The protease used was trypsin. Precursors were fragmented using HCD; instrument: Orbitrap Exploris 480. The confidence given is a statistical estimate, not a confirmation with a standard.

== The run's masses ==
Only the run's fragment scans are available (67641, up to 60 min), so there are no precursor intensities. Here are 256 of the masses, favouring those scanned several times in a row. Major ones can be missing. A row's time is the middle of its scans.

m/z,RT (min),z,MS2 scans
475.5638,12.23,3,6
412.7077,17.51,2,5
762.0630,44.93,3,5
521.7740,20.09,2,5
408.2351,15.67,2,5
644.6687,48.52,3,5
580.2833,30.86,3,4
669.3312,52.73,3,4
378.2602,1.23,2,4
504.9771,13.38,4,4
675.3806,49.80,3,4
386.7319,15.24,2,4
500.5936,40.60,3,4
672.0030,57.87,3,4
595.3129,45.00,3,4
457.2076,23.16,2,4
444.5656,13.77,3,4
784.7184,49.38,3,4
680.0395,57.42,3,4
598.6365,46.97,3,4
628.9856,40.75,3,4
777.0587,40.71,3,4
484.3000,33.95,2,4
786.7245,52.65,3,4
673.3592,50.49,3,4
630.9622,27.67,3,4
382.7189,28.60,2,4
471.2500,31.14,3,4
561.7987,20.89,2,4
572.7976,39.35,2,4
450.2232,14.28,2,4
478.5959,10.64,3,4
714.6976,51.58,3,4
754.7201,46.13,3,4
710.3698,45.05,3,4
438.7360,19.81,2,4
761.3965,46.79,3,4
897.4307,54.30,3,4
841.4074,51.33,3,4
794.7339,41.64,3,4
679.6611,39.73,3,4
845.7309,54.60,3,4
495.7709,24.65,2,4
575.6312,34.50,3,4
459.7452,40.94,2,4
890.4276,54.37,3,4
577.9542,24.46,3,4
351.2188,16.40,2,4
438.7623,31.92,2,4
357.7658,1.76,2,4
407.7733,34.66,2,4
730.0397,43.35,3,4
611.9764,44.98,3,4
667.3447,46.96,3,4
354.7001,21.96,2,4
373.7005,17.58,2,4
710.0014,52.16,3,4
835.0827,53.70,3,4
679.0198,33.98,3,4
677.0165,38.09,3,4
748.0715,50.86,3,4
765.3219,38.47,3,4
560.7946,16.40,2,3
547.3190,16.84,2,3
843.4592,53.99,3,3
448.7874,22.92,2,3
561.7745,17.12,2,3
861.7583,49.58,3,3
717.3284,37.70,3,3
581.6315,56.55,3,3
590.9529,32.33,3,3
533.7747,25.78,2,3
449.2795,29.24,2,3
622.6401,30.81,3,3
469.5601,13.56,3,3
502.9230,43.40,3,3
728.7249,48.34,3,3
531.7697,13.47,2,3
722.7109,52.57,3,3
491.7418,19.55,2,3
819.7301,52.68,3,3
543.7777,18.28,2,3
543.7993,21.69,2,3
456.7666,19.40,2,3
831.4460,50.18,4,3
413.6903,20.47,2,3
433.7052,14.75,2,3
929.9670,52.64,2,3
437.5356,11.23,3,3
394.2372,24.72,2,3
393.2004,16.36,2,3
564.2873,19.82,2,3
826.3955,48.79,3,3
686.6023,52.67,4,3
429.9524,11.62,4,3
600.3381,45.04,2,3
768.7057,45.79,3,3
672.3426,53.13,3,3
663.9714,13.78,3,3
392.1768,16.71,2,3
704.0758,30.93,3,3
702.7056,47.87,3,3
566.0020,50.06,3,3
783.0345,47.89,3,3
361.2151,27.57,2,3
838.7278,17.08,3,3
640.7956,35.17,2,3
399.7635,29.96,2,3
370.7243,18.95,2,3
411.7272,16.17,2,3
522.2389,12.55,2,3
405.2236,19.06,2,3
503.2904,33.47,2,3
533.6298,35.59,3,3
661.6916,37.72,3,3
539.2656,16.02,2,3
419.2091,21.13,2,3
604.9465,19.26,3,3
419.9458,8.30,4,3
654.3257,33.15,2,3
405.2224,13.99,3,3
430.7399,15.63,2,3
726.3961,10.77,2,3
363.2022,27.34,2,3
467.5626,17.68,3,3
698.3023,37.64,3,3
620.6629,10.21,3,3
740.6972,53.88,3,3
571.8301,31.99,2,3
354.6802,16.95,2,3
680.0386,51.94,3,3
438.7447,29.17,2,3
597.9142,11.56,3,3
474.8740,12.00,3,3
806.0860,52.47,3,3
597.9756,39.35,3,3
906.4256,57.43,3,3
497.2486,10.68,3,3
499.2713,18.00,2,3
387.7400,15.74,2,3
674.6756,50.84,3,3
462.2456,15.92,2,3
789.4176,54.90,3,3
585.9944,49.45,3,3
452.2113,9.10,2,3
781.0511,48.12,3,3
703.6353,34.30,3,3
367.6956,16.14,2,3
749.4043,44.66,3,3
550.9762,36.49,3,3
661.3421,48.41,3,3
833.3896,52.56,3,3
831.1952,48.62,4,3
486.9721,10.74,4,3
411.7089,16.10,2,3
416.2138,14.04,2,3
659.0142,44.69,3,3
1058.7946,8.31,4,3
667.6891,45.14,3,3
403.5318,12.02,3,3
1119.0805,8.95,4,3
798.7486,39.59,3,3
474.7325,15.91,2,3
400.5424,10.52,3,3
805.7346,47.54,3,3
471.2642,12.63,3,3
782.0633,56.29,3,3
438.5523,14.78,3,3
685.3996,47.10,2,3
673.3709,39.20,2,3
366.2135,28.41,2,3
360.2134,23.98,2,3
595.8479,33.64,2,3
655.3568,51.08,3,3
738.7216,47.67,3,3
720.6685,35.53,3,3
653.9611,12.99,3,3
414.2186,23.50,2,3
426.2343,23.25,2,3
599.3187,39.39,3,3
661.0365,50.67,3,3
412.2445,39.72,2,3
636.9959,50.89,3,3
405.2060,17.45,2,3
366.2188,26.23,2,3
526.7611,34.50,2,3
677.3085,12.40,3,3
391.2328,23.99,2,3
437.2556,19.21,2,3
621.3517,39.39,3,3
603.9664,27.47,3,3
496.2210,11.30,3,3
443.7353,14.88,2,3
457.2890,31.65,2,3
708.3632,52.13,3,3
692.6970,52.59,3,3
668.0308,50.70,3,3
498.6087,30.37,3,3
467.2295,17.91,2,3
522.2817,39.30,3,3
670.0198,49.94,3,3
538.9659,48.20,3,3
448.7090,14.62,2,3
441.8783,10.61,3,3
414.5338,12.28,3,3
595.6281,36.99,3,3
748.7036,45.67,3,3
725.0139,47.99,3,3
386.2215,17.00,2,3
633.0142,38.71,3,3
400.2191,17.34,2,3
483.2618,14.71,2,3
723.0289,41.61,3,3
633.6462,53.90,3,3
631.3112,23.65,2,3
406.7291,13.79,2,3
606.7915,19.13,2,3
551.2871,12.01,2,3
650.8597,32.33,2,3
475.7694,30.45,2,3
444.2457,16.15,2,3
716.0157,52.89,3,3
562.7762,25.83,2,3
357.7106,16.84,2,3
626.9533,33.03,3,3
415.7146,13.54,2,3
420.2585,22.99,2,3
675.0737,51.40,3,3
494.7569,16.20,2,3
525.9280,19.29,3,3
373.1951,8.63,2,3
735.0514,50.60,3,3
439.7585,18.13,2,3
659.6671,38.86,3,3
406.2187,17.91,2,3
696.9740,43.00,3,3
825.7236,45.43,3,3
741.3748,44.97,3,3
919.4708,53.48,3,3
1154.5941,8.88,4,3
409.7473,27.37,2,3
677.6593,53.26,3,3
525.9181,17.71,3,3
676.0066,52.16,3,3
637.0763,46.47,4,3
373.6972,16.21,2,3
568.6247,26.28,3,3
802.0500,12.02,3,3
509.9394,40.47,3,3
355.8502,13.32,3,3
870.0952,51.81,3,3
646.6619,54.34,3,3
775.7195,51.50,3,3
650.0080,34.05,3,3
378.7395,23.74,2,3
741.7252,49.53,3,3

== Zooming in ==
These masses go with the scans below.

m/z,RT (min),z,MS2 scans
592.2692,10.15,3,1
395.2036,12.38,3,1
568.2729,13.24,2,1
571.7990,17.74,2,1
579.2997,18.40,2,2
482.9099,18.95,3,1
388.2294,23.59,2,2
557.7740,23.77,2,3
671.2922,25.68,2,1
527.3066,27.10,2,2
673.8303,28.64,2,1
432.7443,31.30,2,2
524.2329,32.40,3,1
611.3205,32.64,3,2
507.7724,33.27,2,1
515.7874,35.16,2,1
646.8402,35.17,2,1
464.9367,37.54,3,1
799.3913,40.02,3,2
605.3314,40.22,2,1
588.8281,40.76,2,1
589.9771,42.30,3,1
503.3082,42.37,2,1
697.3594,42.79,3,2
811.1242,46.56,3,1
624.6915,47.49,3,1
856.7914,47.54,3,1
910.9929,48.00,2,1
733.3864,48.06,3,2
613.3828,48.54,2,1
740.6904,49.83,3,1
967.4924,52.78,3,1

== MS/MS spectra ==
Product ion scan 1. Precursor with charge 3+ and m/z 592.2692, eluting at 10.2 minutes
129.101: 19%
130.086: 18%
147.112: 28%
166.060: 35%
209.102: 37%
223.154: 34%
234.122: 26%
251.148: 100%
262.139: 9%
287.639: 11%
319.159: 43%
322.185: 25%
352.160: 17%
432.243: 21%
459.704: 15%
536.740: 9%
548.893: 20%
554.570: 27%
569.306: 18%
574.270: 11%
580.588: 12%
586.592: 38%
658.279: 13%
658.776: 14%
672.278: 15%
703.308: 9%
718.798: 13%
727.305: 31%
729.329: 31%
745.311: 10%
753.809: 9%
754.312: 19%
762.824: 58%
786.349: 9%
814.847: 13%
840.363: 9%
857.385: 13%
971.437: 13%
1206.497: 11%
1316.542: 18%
Identified fragments: y1+ at 147.112 | y2+ at 262.139 | y3+ at 319.159 | y4+ at 432.243 | y5+ at 569.306 | y6+ at 729.329 | y7+ at 857.385 | y8+ at 971.437 | y9++ at 536.740 | y11+ at 1316.542 | y11++ at 658.776 | y12++ at 727.305 | y13++ at 762.824 | y14+++ at 554.570 | b2+ at 251.148 | b3+ at 322.185 | b5+ at 574.270 | b5++ at 287.639 | b6+ at 703.308 | b6++ at 352.160 | b8++ at 459.704 | b10+ at 1206.497 | b11++ at 672.278 | b14++ at 814.847 | y1-H2O+ at 129.101 | y1-NH3+ at 130.086 | y7-NH3+ at 840.363 | y12-NH3++ at 718.798 | y13-H2O++ at 753.809 | y13-NH3++ at 754.312 | b7-H2O+ at 786.349 | a2+ at 223.154 | precursor-NH3+++ at 586.592 | HA internal at 209.102
Candidate peptides: {"LHAHDETNQC(+57.02)HIGDK": "very high, 99%"}

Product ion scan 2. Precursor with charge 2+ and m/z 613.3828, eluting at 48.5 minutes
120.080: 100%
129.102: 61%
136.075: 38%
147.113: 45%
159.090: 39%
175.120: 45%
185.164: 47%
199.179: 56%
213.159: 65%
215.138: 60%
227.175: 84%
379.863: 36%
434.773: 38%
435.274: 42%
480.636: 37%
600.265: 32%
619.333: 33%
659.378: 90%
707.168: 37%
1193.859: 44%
Identified fragments: none made
Candidate peptides: none found

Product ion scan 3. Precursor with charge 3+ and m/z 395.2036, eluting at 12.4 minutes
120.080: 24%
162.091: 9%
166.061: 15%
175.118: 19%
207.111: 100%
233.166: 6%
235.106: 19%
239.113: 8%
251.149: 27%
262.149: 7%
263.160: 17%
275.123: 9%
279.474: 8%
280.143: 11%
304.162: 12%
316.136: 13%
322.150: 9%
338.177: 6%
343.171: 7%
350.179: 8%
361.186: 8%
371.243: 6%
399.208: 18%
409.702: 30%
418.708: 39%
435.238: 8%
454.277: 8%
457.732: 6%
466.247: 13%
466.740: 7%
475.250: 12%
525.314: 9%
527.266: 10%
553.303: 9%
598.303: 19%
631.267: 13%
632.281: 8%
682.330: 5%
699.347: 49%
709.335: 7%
Identified fragments: y1+ at 175.118 | y2+ at 262.149 | y3+ at 399.208 | y4+ at 527.266 | y5+ at 598.303 | y6+ at 699.347 | y6++ at 350.179 | y7++ at 418.708 | y7+++ at 279.474 | y8++ at 475.250 | b2+ at 235.106 | y6-NH3+ at 682.330 | y7-H2O++ at 409.702 | y8-H2O++ at 466.247 | y8-NH3++ at 466.740 | a2+ at 207.111 | HT internal at 239.113 | LH internal at 251.149 | F immonium at 120.080
Candidate peptides: {"SFLHTAQHSR": "very high, 99%"}

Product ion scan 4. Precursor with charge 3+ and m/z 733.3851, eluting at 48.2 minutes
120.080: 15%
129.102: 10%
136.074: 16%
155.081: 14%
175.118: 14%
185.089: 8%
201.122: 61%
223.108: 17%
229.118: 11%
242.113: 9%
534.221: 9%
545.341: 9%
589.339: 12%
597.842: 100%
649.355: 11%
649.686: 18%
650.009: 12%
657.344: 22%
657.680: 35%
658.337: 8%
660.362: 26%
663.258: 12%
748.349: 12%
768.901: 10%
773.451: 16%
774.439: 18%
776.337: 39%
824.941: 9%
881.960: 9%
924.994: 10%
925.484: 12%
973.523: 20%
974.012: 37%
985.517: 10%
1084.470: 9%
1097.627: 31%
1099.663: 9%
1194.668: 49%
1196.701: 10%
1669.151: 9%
Identified fragments: y1+ at 175.118 | y4+ at 545.341 | y5+ at 660.362 | y6+ at 773.451 | y9+ at 1097.627 | y10+ at 1194.668 | y10++ at 597.842 | y17++ at 985.517 | y17+++ at 657.344 | b2+ at 229.118 | y10-NH3++ at 589.339 | y13-H2O++ at 774.439 | a2+ at 201.122 | PG internal at 155.081 | PGS internal at 242.113 | PGSYE internal at 534.221 | PGSYEE internal at 663.258 | Y immonium at 136.074 | y17+++ M+1 at 657.680
Candidate peptides: {"DLPGSYEELPPNLLDELKR": "high, 90%"}

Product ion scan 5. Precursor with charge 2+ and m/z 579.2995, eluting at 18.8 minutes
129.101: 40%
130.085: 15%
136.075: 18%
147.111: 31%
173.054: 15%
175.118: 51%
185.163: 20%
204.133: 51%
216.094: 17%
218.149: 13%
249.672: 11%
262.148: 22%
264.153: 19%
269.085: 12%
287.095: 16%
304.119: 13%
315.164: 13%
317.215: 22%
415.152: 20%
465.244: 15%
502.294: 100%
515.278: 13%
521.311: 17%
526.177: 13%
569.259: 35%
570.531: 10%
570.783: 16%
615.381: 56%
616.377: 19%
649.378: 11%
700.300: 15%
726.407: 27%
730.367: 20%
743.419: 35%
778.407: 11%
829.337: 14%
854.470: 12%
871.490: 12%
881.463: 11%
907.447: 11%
Identified fragments: y1+ at 147.111 | y2+ at 204.133 | y3+ at 317.215 | y6+ at 502.294 | y7+ at 615.381 | y9+ at 871.490 | b2+ at 173.054 | b3+ at 287.095 | b4+ at 415.152 | y1-H2O+ at 129.101 | y1-NH3+ at 130.085 | y8-NH3+ at 726.407 | y9-NH3+ at 854.470 | b3-H2O+ at 269.085 | precursor-NH3++ at 570.783
Candidate peptides: {"DGNQQIGGALGK": "very high, 99%"}
Probably co-isolated: RPAEDMEEEQAFKR/3 at m/z 579.27, with y1+ at 175.118 | y4+ at 521.311 | b5+ at 569.259 | b6+ at 700.300 | y6+ at 778.407 | b7+ at 829.337

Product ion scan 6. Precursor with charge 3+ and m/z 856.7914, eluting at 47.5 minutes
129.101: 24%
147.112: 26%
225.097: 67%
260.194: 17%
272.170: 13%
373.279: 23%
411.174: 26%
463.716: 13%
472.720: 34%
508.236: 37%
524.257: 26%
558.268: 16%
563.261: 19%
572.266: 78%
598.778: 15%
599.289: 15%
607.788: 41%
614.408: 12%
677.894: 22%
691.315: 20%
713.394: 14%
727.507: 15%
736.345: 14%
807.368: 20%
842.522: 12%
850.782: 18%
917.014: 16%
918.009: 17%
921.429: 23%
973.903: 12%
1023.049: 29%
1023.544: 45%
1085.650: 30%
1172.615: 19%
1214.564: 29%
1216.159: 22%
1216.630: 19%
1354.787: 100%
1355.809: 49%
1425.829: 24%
Identified fragments: y1+ at 147.112 | y2+ at 260.194 | y3+ at 373.279 | y7+ at 727.507 | y8+ at 842.522 | y11+ at 1085.650 | y14+ at 1354.787 | y14++ at 677.894 | y15+ at 1425.829 | y19++ at 917.014 | y21++ at 1023.049 | y23++ at 1172.615 | y24++ at 1216.159 | b2+ at 225.097 | b3+ at 411.174 | b4+ at 524.257 | b6+ at 736.345 | b7+ at 807.368 | b8++ at 472.720 | b9++ at 508.236 | b10++ at 572.266 | b11+ at 1214.564 | b11++ at 607.788 | b18++ at 921.429 | y1-H2O+ at 129.101 | b8-H2O++ at 463.716 | b10-H2O++ at 563.261 | b11-H2O++ at 598.778 | precursor-H2O+++ at 850.782 | y21++ M+1 at 1023.544
Candidate peptides: {"HSWLPDAHAQAPTAGSVDLAGILLK": "very high, 99%"}

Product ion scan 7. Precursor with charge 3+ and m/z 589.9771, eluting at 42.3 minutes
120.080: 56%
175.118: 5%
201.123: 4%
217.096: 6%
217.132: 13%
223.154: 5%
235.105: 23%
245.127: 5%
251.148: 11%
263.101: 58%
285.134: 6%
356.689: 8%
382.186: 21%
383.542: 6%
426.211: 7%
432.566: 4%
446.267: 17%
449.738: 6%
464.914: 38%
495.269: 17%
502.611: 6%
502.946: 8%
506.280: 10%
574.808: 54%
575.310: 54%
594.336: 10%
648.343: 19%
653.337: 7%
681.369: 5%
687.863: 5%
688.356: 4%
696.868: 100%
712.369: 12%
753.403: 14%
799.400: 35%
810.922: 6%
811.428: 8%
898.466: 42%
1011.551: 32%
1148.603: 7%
Identified fragments: y1+ at 175.118 | y4+ at 446.267 | y5+ at 575.310 | y6+ at 712.369 | y6++ at 356.689 | y7+ at 799.400 | y8+ at 898.466 | y8++ at 449.738 | y9+ at 1011.551 | y9++ at 506.280 | y10+ at 1148.603 | y10++ at 574.808 | y11++ at 648.343 | y12++ at 696.868 | y12+++ at 464.914 | y13++ at 753.403 | y13+++ at 502.611 | y14++ at 810.922 | b2+ at 263.101 | y12-H2O++ at 687.863 | y12-NH3++ at 688.356 | a2+ at 235.105 | PF-CO internal at 217.132 | HL-CO internal at 223.154 | PF internal at 245.127 | HL internal at 251.148 | FH internal at 285.134 | PFH internal at 382.186 | IPFH internal at 495.269 | PFHLV internal at 594.336 | PFHLVS internal at 681.369 | F immonium at 120.080 | y13+++ M+1 at 502.946 | y14++ M+1 at 811.428
Candidate peptides: {"FDIPFHLVSHEGLTR": "very high, 99%"}

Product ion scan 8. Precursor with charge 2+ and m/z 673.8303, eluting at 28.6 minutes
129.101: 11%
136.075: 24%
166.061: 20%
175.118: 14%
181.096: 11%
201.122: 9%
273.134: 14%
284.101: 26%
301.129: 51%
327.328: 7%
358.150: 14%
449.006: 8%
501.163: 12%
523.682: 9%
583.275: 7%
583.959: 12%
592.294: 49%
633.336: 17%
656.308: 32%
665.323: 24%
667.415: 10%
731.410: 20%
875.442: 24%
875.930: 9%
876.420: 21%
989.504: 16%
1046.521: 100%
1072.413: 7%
Identified fragments: y1+ at 175.118 | y7+ at 876.420 | y8+ at 989.504 | y9+ at 1046.521 | y10++ at 592.294 | b2+ at 301.129 | b3+ at 358.150 | a2+ at 273.134 | Y immonium at 136.075
Candidate peptides: {"YHGIEVC(+57.02)ELAR": "very high, 99%"}

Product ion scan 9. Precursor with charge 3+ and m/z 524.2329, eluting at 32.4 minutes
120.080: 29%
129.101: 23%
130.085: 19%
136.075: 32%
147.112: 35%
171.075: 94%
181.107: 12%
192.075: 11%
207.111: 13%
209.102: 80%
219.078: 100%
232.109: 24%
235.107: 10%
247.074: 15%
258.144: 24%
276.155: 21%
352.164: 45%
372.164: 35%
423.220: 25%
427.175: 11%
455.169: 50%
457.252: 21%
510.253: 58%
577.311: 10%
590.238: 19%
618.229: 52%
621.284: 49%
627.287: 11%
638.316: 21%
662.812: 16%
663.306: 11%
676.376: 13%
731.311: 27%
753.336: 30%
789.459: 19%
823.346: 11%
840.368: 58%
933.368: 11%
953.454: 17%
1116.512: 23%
Identified fragments: y1+ at 147.112 | y2+ at 276.155 | y3+ at 423.220 | y4+ at 510.253 | y5+ at 638.316 | y6+ at 753.336 | y7+ at 840.368 | y8+ at 953.454 | y9+ at 1116.512 | y10++ at 627.287 | y11++ at 662.812 | b2+ at 247.074 | b4+ at 455.169 | b5+ at 618.229 | b6+ at 731.311 | b8+ at 933.368 | y1-H2O+ at 129.101 | y1-NH3+ at 130.085 | y2-H2O+ at 258.144 | y5-NH3+ at 621.284 | y7-NH3+ at 823.346 | a2+ at 219.078 | a4+ at 427.175 | a5+ at 590.238 | AH-CO internal at 181.107 | SF-CO internal at 207.111 | AH internal at 209.102 | SF internal at 235.107 | AHY internal at 372.164 | F immonium at 120.080 | Y immonium at 136.075
Candidate peptides: {"DMAHYISDQSFEK": "very high, 99%"}

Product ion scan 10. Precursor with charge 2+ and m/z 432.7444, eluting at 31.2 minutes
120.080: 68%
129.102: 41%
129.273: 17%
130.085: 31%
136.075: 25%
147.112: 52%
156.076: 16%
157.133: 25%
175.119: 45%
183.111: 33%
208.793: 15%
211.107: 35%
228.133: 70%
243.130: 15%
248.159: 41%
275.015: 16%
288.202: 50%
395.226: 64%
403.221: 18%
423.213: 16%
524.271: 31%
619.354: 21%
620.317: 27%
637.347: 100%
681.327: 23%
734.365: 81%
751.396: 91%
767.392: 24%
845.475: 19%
Identified fragments: y1+ at 147.112 | y2+ at 248.159 | y3+ at 395.226 | y4+ at 524.271 | y5+ at 637.347 | y6+ at 751.396 | b2+ at 228.133 | y1-H2O+ at 129.102 | y1-NH3+ at 130.085 | y5-NH3+ at 620.317 | y6-NH3+ at 734.365 | b2-NH3+ at 211.107 | LE internal at 243.130 | F immonium at 120.080
Candidate peptides: {"LNLEFTK": "very high, 98%"}

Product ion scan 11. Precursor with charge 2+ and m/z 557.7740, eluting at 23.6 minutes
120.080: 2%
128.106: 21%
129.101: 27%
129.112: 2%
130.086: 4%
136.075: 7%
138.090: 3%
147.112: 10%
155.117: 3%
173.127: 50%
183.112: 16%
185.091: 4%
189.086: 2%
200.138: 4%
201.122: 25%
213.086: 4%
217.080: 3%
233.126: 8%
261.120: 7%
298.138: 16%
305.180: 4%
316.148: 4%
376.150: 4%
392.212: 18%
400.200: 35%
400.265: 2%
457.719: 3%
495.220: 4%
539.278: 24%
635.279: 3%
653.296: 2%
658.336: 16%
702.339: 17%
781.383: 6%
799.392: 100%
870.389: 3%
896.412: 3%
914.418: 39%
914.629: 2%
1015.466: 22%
Identified fragments: y1+ at 147.112 | y3+ at 305.180 | y4+ at 392.212 | y5+ at 539.278 | y6+ at 702.339 | y7+ at 799.392 | y7++ at 400.200 | y8+ at 914.418 | y9+ at 1015.466 | b2+ at 201.122 | b3+ at 316.148 | y1-H2O+ at 129.101 | y1-NH3+ at 130.086 | y7-H2O+ at 781.383 | y8-H2O+ at 896.412 | b2-H2O+ at 183.112 | b3-H2O+ at 298.138 | a2+ at 173.127 | DP-CO internal at 185.091 | TD-CO internal at 189.086 | DP internal at 213.086 | TD internal at 217.080 | PY-CO internal at 233.126 | PY internal at 261.120 | DPY internal at 376.150 | PYFS internal at 495.220 | F immonium at 120.080 | Y immonium at 136.075
Candidate peptides: {"VTDPYFSGTK": "very high, 99%"}

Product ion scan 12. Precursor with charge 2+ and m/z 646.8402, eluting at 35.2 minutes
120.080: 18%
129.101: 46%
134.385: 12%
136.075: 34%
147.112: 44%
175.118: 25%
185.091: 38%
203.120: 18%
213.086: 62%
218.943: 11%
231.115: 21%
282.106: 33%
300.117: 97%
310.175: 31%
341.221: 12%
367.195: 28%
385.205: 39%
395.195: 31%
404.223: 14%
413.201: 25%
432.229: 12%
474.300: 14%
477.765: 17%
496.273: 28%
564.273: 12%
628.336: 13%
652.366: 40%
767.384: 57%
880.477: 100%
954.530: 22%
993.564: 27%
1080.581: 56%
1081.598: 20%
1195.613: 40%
Identified fragments: y1+ at 147.112 | y2+ at 310.175 | y4+ at 496.273 | y6+ at 652.366 | y7+ at 767.384 | y8+ at 880.477 | y9+ at 993.564 | y10+ at 1080.581 | y11+ at 1195.613 | b2+ at 213.086 | b3+ at 300.117 | b4+ at 413.201 | y1-H2O+ at 129.101 | y8-NH3++ at 432.229 | b3-H2O+ at 282.106 | b4-H2O+ at 395.195 | a2+ at 185.091 | a4+ at 385.205 | Y immonium at 136.075
Candidate peptides: {"PDSIIDGVSVYK": "very high, 99%"}

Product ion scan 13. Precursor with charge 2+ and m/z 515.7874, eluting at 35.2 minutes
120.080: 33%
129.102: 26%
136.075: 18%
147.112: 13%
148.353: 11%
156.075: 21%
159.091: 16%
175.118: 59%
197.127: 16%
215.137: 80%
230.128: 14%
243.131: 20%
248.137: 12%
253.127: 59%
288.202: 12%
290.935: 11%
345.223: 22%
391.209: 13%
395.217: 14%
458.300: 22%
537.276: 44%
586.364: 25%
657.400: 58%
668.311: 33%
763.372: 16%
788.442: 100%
Identified fragments: y1+ at 175.118 | y2+ at 288.202 | y3+ at 345.223 | y4+ at 458.300 | y5+ at 586.364 | y6+ at 657.400 | y7+ at 788.442 | b2+ at 243.131 | a2+ at 215.137
Candidate peptides: {"EIMAQLGIR": "very high, 99%"}

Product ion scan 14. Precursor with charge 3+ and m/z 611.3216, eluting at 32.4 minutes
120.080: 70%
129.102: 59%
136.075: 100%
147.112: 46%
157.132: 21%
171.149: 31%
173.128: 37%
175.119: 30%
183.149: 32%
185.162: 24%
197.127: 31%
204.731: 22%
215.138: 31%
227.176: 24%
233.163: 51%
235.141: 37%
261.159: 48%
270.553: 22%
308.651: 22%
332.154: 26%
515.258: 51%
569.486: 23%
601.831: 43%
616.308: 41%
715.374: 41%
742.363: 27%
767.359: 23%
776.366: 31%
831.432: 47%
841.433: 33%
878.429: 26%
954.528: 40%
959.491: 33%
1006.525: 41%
Identified fragments: y1+ at 175.119 | y5+ at 515.258 | y6+ at 616.308 | y6++ at 308.651 | y7+ at 715.374 | y8+ at 878.429 | b7+ at 742.363 | b8+ at 841.433 | b9+ at 954.528 | Y immonium at 136.075
Candidate peptides: {"KVDVQGDVLYVTPDAGR": "high, 90%"}

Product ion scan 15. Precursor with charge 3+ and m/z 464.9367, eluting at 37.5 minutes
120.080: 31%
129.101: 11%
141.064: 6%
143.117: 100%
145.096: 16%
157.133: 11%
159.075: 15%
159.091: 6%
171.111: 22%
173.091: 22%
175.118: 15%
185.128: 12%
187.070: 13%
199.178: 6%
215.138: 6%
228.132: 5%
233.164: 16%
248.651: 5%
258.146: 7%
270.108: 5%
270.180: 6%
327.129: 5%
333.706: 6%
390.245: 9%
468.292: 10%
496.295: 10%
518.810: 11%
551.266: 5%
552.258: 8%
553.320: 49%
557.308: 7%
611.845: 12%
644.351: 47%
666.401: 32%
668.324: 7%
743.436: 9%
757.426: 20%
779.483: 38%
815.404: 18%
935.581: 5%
Identified fragments: y1+ at 175.118 | y4+ at 496.295 | y4++ at 248.651 | y5+ at 553.320 | y6+ at 666.401 | y6++ at 333.706 | y7+ at 779.483 | y7++ at 390.245 | y9+ at 935.581 | y9++ at 468.292 | y10++ at 518.810 | y12++ at 611.845 | b2+ at 171.111 | b3+ at 228.132 | a2+ at 143.117 | TG-H2O internal at 141.064 | AL-CO internal at 157.133 | TG internal at 159.075 | AL internal at 185.128 | GE internal at 187.070 | GVL internal at 270.180
Candidate peptides: {"GLGETGVLLGHALR": "very high, 99%"}

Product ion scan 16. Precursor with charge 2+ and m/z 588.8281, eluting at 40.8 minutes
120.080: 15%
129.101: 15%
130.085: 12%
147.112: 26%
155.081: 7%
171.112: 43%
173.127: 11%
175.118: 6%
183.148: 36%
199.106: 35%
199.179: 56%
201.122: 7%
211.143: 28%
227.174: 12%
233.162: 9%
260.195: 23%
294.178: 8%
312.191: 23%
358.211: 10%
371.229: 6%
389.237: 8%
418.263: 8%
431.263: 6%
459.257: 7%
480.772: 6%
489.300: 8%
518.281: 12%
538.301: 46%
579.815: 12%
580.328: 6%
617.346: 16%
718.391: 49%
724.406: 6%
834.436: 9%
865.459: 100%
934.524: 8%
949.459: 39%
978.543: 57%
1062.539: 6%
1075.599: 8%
Identified fragments: none made
Candidate peptides: not identified

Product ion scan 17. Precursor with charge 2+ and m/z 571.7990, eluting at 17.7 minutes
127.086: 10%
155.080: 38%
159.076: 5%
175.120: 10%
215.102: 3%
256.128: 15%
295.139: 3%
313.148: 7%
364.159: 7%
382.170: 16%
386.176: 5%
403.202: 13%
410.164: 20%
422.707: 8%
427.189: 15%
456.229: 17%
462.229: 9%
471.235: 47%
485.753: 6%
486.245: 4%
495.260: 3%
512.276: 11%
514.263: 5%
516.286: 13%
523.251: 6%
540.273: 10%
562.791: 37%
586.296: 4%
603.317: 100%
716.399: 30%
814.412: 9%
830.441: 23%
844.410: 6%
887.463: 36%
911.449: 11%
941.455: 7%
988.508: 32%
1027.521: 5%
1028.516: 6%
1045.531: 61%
Identified fragments: y1+ at 175.120 | y3+ at 403.202 | y4+ at 516.286 | y5+ at 603.317 | y6+ at 716.399 | y7+ at 830.441 | y8+ at 887.463 | y9+ at 988.508 | y10+ at 1045.531 | b2+ at 155.080 | b3+ at 256.128 | b4+ at 313.148 | b5+ at 427.189 | b6+ at 540.273 | y3-NH3+ at 386.176 | y5-NH3+ at 586.296 | y9-H2O++ at 485.753 | y9-NH3++ at 486.245 | y10-H2O+ at 1027.521 | y10-H2O++ at 514.263 | b4-H2O+ at 295.139 | b5-NH3+ at 410.164 | b6-NH3+ at 523.251 | a2+ at 127.086 | a6+ at 512.276 | precursor-H2O++ at 562.791 | GT internal at 159.076 | y10-H2O+ M+1 at 1028.516
Candidate peptides: {"PGTGNISINNR": "very high, 99%"}

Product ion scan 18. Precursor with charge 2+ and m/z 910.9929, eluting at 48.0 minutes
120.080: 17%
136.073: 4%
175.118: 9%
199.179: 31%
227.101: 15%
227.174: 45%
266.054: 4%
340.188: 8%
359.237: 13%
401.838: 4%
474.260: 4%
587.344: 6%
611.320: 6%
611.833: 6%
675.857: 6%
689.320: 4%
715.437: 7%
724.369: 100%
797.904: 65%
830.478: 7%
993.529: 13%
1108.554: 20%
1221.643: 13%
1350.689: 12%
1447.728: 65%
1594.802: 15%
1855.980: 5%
Identified fragments: y1+ at 175.118 | y3+ at 359.237 | y4+ at 474.260 | y5+ at 587.344 | y6+ at 715.437 | y7+ at 830.478 | y8+ at 993.529 | y9+ at 1108.554 | y10+ at 1221.643 | y10++ at 611.320 | y11+ at 1350.689 | y11++ at 675.857 | y12+ at 1447.728 | y12++ at 724.369 | y13+ at 1594.802 | y13++ at 797.904 | b2+ at 227.174 | a2+ at 199.179 | PE internal at 227.101 | F immonium at 120.080 | Y immonium at 136.073
Candidate peptides: {"IIFPEIDYDKIDALR": "very high, 99%"}

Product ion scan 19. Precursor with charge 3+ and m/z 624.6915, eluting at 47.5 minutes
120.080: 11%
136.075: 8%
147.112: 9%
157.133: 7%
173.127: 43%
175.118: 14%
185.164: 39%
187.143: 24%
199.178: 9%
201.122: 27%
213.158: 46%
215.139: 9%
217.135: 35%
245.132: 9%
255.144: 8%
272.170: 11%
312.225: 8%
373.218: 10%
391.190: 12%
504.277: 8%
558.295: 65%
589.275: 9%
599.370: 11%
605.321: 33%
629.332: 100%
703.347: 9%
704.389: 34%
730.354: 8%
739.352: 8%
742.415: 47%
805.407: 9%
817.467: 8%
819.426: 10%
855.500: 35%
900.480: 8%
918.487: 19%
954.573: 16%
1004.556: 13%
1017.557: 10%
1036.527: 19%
Identified fragments: y1+ at 175.118 | y2+ at 272.170 | y3+ at 373.218 | y5+ at 558.295 | y6+ at 629.332 | y7+ at 742.415 | y8+ at 855.500 | y9+ at 954.573 | b2+ at 213.158 | b3+ at 312.225 | b8+ at 819.426 | b9+ at 918.487 | b10+ at 1017.557 | y2-NH3+ at 255.144 | b9-H2O+ at 900.480 | a2+ at 185.164 | VT-CO internal at 173.127 | VT internal at 201.122 | F immonium at 120.080
Candidate peptides: {"IVVTSFN(+0.98)GVVLLAGQTPR": "high, 90%"}

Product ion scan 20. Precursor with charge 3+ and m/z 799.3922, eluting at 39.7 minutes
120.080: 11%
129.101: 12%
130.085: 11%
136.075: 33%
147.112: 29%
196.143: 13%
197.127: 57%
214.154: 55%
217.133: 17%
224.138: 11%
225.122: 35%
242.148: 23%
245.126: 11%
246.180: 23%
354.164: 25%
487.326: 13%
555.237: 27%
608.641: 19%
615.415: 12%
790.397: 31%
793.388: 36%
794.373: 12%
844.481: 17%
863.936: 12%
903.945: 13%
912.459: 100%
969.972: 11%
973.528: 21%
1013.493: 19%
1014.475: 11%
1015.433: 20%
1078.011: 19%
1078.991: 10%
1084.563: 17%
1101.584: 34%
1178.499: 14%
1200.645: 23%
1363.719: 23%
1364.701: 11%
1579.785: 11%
Identified fragments: y1+ at 147.112 | y2+ at 246.180 | y5+ at 487.326 | y6+ at 615.415 | y8+ at 844.481 | y9+ at 973.528 | y10+ at 1101.584 | y11+ at 1200.645 | y12+ at 1363.719 | y14+ at 1579.785 | y14++ at 790.397 | y15++ at 863.936 | y16++ at 912.459 | y17++ at 969.972 | y18++ at 1013.493 | y19++ at 1078.011 | b2+ at 242.148 | y1-H2O+ at 129.101 | y1-NH3+ at 130.085 | y10-NH3+ at 1084.563 | y16-NH3++ at 903.945 | b2-H2O+ at 224.138 | b2-NH3+ at 225.122 | b3-NH3+ at 354.164 | b5-H2O+ at 555.237 | b9-H2O+ at 1015.433 | b10-H2O+ at 1178.499 | a2+ at 214.154 | precursor-H2O+++ at 793.388 | PF-CO internal at 217.133 | PF internal at 245.126 | F immonium at 120.080 | Y immonium at 136.075
Candidate peptides: {"QLESDPFSEYVQENDKGAIVK": "very high, 99%"}

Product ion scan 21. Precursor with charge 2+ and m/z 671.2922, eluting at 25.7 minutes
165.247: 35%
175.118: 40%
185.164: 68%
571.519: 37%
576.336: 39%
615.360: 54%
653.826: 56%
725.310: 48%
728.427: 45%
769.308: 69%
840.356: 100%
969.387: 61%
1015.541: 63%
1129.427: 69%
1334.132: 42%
Identified fragments: y1+ at 175.118 | y6+ at 769.308 | y7+ at 840.356 | y8+ at 969.387 | y9+ at 1129.427 | a2+ at 185.164
Candidate peptides: {"IVC(+57.02)EATMMC(+57.02)AR": "very high, 99%"}

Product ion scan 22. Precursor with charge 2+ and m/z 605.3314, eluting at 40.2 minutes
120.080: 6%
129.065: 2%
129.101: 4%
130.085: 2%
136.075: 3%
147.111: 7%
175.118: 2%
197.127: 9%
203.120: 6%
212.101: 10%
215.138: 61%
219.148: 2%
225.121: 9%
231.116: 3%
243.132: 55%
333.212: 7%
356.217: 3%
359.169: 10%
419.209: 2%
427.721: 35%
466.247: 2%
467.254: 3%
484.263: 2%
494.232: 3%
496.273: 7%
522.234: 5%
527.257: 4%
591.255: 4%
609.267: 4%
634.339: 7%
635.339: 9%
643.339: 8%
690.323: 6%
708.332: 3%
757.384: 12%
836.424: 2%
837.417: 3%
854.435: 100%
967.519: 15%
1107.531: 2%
Identified fragments: y1+ at 147.111 | y3+ at 333.212 | y4+ at 496.273 | y5+ at 643.339 | y6+ at 757.384 | y7+ at 854.435 | y7++ at 427.721 | y8+ at 967.519 | y8++ at 484.263 | b2+ at 243.132 | b3+ at 356.217 | y1-H2O+ at 129.101 | y1-NH3+ at 130.085 | y7-H2O+ at 836.424 | y7-NH3++ at 419.209 | b2-H2O+ at 225.121 | a2+ at 215.138 | PN internal at 212.101 | PNF internal at 359.169 | PNFY internal at 522.234 | PNFYS internal at 609.267 | PNFYSV internal at 708.332 | F immonium at 120.080 | Y immonium at 136.075
Candidate peptides: {"EIIPNFYSVK": "very high, 99%"}

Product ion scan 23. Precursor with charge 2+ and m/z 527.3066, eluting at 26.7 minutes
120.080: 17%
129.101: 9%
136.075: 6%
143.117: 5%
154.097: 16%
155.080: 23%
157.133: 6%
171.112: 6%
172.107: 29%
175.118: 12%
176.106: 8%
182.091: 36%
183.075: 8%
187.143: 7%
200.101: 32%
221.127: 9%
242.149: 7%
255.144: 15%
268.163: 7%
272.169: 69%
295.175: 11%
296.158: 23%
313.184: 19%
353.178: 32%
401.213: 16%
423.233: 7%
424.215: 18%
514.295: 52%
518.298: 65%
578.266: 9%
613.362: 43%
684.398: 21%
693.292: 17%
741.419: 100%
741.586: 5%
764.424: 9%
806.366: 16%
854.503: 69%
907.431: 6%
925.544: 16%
Identified fragments: y1+ at 175.118 | y2+ at 272.169 | y3+ at 401.213 | y4+ at 514.295 | y5+ at 613.362 | y6+ at 684.398 | y7+ at 741.419 | y8+ at 854.503 | y9+ at 925.544 | b2+ at 200.101 | b3+ at 313.184 | y2-NH3+ at 255.144 | b2-H2O+ at 182.091 | b2-NH3+ at 183.075 | b3-H2O+ at 295.175 | b3-NH3+ at 296.158 | b4-NH3+ at 353.178 | b5-H2O+ at 423.233 | b5-NH3+ at 424.215 | b8-H2O+ at 764.424 | a2+ at 172.107 | precursor-H2O++ at 518.298 | LG-CO internal at 143.117 | LG internal at 171.112 | ALG internal at 242.149
Candidate peptides: {"QALGAVIEPR": "very high, 99%"}

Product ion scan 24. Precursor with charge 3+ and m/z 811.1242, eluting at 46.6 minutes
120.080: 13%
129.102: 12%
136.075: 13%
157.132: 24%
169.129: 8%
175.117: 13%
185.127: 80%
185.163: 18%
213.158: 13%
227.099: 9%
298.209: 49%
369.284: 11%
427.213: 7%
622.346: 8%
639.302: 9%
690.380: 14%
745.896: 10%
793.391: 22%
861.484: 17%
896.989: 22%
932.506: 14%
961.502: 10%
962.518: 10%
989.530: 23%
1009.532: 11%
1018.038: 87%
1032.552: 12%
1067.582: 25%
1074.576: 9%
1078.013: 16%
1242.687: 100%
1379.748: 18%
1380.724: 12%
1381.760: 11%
Identified fragments: y1+ at 175.117 | y10+ at 1032.552 | y12+ at 1242.687 | y13+ at 1379.748 | y13++ at 690.380 | y17++ at 896.989 | y18++ at 932.506 | y19++ at 989.530 | y20++ at 1018.038 | y21++ at 1067.582 | b2+ at 185.127 | b3+ at 298.209 | y20-NH3++ at 1009.532 | b7-NH3+ at 622.346 | a2+ at 157.132 | LV-CO internal at 185.163 | LV internal at 213.158 | F immonium at 120.080
Candidate peptides: {"LALVGNAAQTLHPIAGQGFNLGLR": "high, 90%"}

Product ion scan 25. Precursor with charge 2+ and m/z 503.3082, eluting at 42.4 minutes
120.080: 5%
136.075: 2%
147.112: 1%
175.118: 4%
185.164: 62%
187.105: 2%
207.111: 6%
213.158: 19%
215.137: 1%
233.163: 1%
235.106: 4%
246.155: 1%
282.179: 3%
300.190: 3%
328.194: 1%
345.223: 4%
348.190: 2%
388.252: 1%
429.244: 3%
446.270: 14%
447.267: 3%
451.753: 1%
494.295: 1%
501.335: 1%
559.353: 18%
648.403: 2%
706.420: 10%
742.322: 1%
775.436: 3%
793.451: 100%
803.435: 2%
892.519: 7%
Identified fragments: y1+ at 175.118 | y3+ at 345.223 | y4+ at 446.270 | y5+ at 559.353 | y6+ at 706.420 | y7+ at 793.451 | y8+ at 892.519 | b2+ at 213.158 | b3+ at 300.190 | y3-NH3+ at 328.194 | y7-H2O+ at 775.436 | b3-H2O+ at 282.179 | b4-H2O+ at 429.244 | a2+ at 185.164 | precursor-H2O++ at 494.295 | VS internal at 187.105 | SF-CO internal at 207.111 | IT internal at 215.137 | SF internal at 235.106 | SFI internal at 348.190 | F immonium at 120.080
Candidate peptides: {"LVSFITGLR": "very high, 99%"}

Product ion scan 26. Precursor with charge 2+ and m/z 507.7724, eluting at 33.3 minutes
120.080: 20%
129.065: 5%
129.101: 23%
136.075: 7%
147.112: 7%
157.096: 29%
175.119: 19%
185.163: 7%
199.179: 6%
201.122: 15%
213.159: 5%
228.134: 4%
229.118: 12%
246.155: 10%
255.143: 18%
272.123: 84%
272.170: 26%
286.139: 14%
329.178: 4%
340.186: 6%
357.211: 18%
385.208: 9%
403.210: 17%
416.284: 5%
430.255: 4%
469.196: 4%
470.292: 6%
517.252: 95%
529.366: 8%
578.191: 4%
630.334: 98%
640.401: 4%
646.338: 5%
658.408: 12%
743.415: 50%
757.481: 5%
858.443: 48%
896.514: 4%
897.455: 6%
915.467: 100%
Identified fragments: y1+ at 175.119 | y2+ at 272.170 | y3+ at 403.210 | y4+ at 517.252 | y5+ at 630.334 | y6+ at 743.415 | y7+ at 858.443 | y8+ at 915.467 | b2+ at 157.096 | b3+ at 272.123 | b4+ at 385.208 | y2-NH3+ at 255.143 | y8-H2O+ at 897.455 | a2+ at 129.101 | a4+ at 357.211 | DL-CO internal at 201.122 | LN internal at 228.134 | DL internal at 229.118 | GDL internal at 286.139
Candidate peptides: {"VGDLLNMPR": "very high, 99%"}

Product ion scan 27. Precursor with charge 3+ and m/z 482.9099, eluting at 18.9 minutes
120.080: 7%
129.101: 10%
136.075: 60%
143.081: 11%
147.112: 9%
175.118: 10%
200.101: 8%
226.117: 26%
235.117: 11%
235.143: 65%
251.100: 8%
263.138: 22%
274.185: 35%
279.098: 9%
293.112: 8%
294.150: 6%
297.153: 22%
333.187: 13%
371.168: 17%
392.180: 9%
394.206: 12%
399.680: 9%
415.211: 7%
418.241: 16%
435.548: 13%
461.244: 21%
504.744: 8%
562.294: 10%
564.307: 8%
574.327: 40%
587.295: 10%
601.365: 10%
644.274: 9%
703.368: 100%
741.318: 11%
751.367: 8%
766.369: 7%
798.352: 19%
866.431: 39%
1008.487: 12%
Identified fragments: y1+ at 147.112 | y3+ at 415.211 | y5+ at 644.274 | y6++ at 371.168 | y7+ at 798.352 | y7++ at 399.680 | y9+ at 1008.487 | y9++ at 504.744 | y12+++ at 435.548 | b2+ at 143.081 | y1-H2O+ at 129.101
Candidate peptides: {"AAPQAPLGPNDHMK": "high, 90%"}

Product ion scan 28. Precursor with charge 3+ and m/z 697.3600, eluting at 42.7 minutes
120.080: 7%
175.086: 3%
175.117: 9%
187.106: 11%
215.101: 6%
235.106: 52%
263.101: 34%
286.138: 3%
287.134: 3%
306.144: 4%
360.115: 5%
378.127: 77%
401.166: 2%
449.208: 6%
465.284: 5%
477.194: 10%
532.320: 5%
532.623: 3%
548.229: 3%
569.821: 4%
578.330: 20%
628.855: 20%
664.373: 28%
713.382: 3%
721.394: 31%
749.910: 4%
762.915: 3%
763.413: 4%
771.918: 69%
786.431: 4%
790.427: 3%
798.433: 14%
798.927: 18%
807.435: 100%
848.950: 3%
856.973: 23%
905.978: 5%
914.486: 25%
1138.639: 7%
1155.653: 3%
Identified fragments: y1+ at 175.117 | y4+ at 532.320 | y7++ at 465.284 | y9+ at 1155.653 | y9++ at 578.330 | y10++ at 628.855 | y11++ at 664.373 | y12++ at 721.394 | y13++ at 771.918 | y14++ at 807.435 | y15++ at 856.973 | y16++ at 914.486 | b2+ at 263.101 | b3+ at 378.127 | b4+ at 477.194 | b5+ at 548.229 | y9-NH3++ at 569.821 | y13-H2O++ at 762.915 | y14-H2O++ at 798.433 | y14-NH3++ at 798.927 | b3-H2O+ at 360.115 | a2+ at 235.106 | DV-CO internal at 187.106 | DV internal at 215.101 | DVA internal at 286.138 | ATN internal at 287.134 | F immonium at 120.080 | y13-H2O++ M+1 at 763.413
Candidate peptides: {"DFDVATNATPEQIRPLFR": "very high, 99%"}

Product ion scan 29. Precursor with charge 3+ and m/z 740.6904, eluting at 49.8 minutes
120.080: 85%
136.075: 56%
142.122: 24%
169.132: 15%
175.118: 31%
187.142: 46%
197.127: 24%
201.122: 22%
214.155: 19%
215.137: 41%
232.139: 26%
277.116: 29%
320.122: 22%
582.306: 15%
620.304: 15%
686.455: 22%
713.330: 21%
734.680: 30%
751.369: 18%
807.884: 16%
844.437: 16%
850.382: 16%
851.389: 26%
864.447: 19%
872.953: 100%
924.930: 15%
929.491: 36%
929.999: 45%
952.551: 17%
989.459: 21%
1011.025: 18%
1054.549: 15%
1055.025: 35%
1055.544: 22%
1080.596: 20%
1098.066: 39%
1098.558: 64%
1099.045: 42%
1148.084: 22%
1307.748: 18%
Identified fragments: y1+ at 175.118 | y2+ at 232.139 | y7+ at 713.330 | y8+ at 850.382 | y11++ at 620.304 | y14++ at 807.884 | y15++ at 851.389 | y16++ at 924.930 | y17++ at 989.459 | a2+ at 214.155 | precursor-NH3+++ at 734.680 | F immonium at 120.080
Candidate peptides: {"QLEFSLFDFELHATHGDGR at M+1": "very high, 99%"}

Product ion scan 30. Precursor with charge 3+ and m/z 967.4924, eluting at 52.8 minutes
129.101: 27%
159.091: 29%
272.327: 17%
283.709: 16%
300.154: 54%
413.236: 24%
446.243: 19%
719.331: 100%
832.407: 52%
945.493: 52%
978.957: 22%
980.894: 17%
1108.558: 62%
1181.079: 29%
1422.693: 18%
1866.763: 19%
Identified fragments: y7+ at 719.331 | y8+ at 832.407 | y9+ at 945.493 | y10+ at 1108.558 | y12+ at 1422.693 | b3+ at 300.154 | b4+ at 413.236 | W immonium at 159.091
Candidate peptides: {"DALLKPPVWQEGGSWQYLLGTDDVGR": "high, 90%"}

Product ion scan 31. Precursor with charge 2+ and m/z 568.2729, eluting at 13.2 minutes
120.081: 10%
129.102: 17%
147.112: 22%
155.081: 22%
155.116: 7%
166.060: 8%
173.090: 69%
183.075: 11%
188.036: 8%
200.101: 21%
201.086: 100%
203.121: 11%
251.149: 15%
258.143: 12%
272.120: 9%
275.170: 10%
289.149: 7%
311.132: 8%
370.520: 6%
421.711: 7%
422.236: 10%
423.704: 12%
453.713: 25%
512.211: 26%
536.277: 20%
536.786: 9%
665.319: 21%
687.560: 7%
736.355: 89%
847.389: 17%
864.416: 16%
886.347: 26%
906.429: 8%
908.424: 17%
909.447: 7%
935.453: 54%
Identified fragments: y1+ at 147.112 | y2+ at 275.170 | y3+ at 422.236 | y4+ at 536.277 | y5+ at 665.319 | y6+ at 736.355 | y7+ at 864.416 | y8+ at 935.453 | b2+ at 201.086 | b3+ at 272.120 | y1-H2O+ at 129.102 | y2-NH3+ at 258.143 | y7-NH3+ at 847.389 | y7-H2O++ at 423.704 | b2-H2O+ at 183.075 | a2+ at 173.090 | AQ internal at 200.101 | F immonium at 120.081
Candidate peptides: {"AEAQAENFQK": "very high, 99%"}

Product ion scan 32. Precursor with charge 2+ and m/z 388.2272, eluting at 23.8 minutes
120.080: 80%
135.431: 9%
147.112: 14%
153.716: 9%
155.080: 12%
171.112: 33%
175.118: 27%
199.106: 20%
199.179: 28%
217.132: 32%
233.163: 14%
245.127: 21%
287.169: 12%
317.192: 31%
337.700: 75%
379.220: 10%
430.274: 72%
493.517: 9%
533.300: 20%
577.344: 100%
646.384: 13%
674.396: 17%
Identified fragments: y1+ at 175.118 | y3+ at 317.192 | y4+ at 430.274 | y5+ at 577.344 | y6+ at 674.396 | y6++ at 337.700 | b2+ at 199.106 | a2+ at 171.112 | precursor-H2O++ at 379.220 | PF-CO internal at 217.132 | PF internal at 245.127 | F immonium at 120.080
Candidate peptides: {"TPFLAAR": "high, 90%"}

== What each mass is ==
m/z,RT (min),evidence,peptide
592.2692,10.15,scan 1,LHAHDETNQC(+57.02)HIGDK
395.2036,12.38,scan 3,SFLHTAQHSR
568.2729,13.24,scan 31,AEAQAENFQK
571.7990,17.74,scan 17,PGTGNISINNR
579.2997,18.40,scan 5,DGNQQIGGALGK
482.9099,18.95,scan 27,AAPQAPLGPNDHMK
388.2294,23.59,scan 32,TPFLAAR
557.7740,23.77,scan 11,VTDPYFSGTK
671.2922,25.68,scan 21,IVC(+57.02)EATMMC(+57.02)AR
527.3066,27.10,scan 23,QALGAVIEPR
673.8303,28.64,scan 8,YHGIEVC(+57.02)ELAR
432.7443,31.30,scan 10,LNLEFTK
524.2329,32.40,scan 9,DMAHYISDQSFEK
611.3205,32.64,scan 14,KVDVQGDVLYVTPDAGR
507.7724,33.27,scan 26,VGDLLNMPR
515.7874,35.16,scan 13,EIMAQLGIR
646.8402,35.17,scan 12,PDSIIDGVSVYK
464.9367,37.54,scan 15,GLGETGVLLGHALR
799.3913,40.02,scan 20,QLESDPFSEYVQENDKGAIVK
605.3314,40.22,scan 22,EIIPNFYSVK
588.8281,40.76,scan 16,unknown
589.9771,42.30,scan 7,FDIPFHLVSHEGLTR
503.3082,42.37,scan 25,LVSFITGLR
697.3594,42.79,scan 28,DFDVATNATPEQIRPLFR
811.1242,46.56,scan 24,LALVGNAAQTLHPIAGQGFNLGLR
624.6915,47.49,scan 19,IVVTSFN(+0.98)GVVLLAGQTPR
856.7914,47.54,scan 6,HSWLPDAHAQAPTAGSVDLAGILLK
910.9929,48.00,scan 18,IIFPEIDYDKIDALR
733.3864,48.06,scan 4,DLPGSYEELPPNLLDELKR
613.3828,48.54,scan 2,unknown
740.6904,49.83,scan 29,QLEFSLFDFELHATHGDGR at M+1
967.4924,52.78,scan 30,DALLKPPVWQEGGSWQYLLGTDDVGR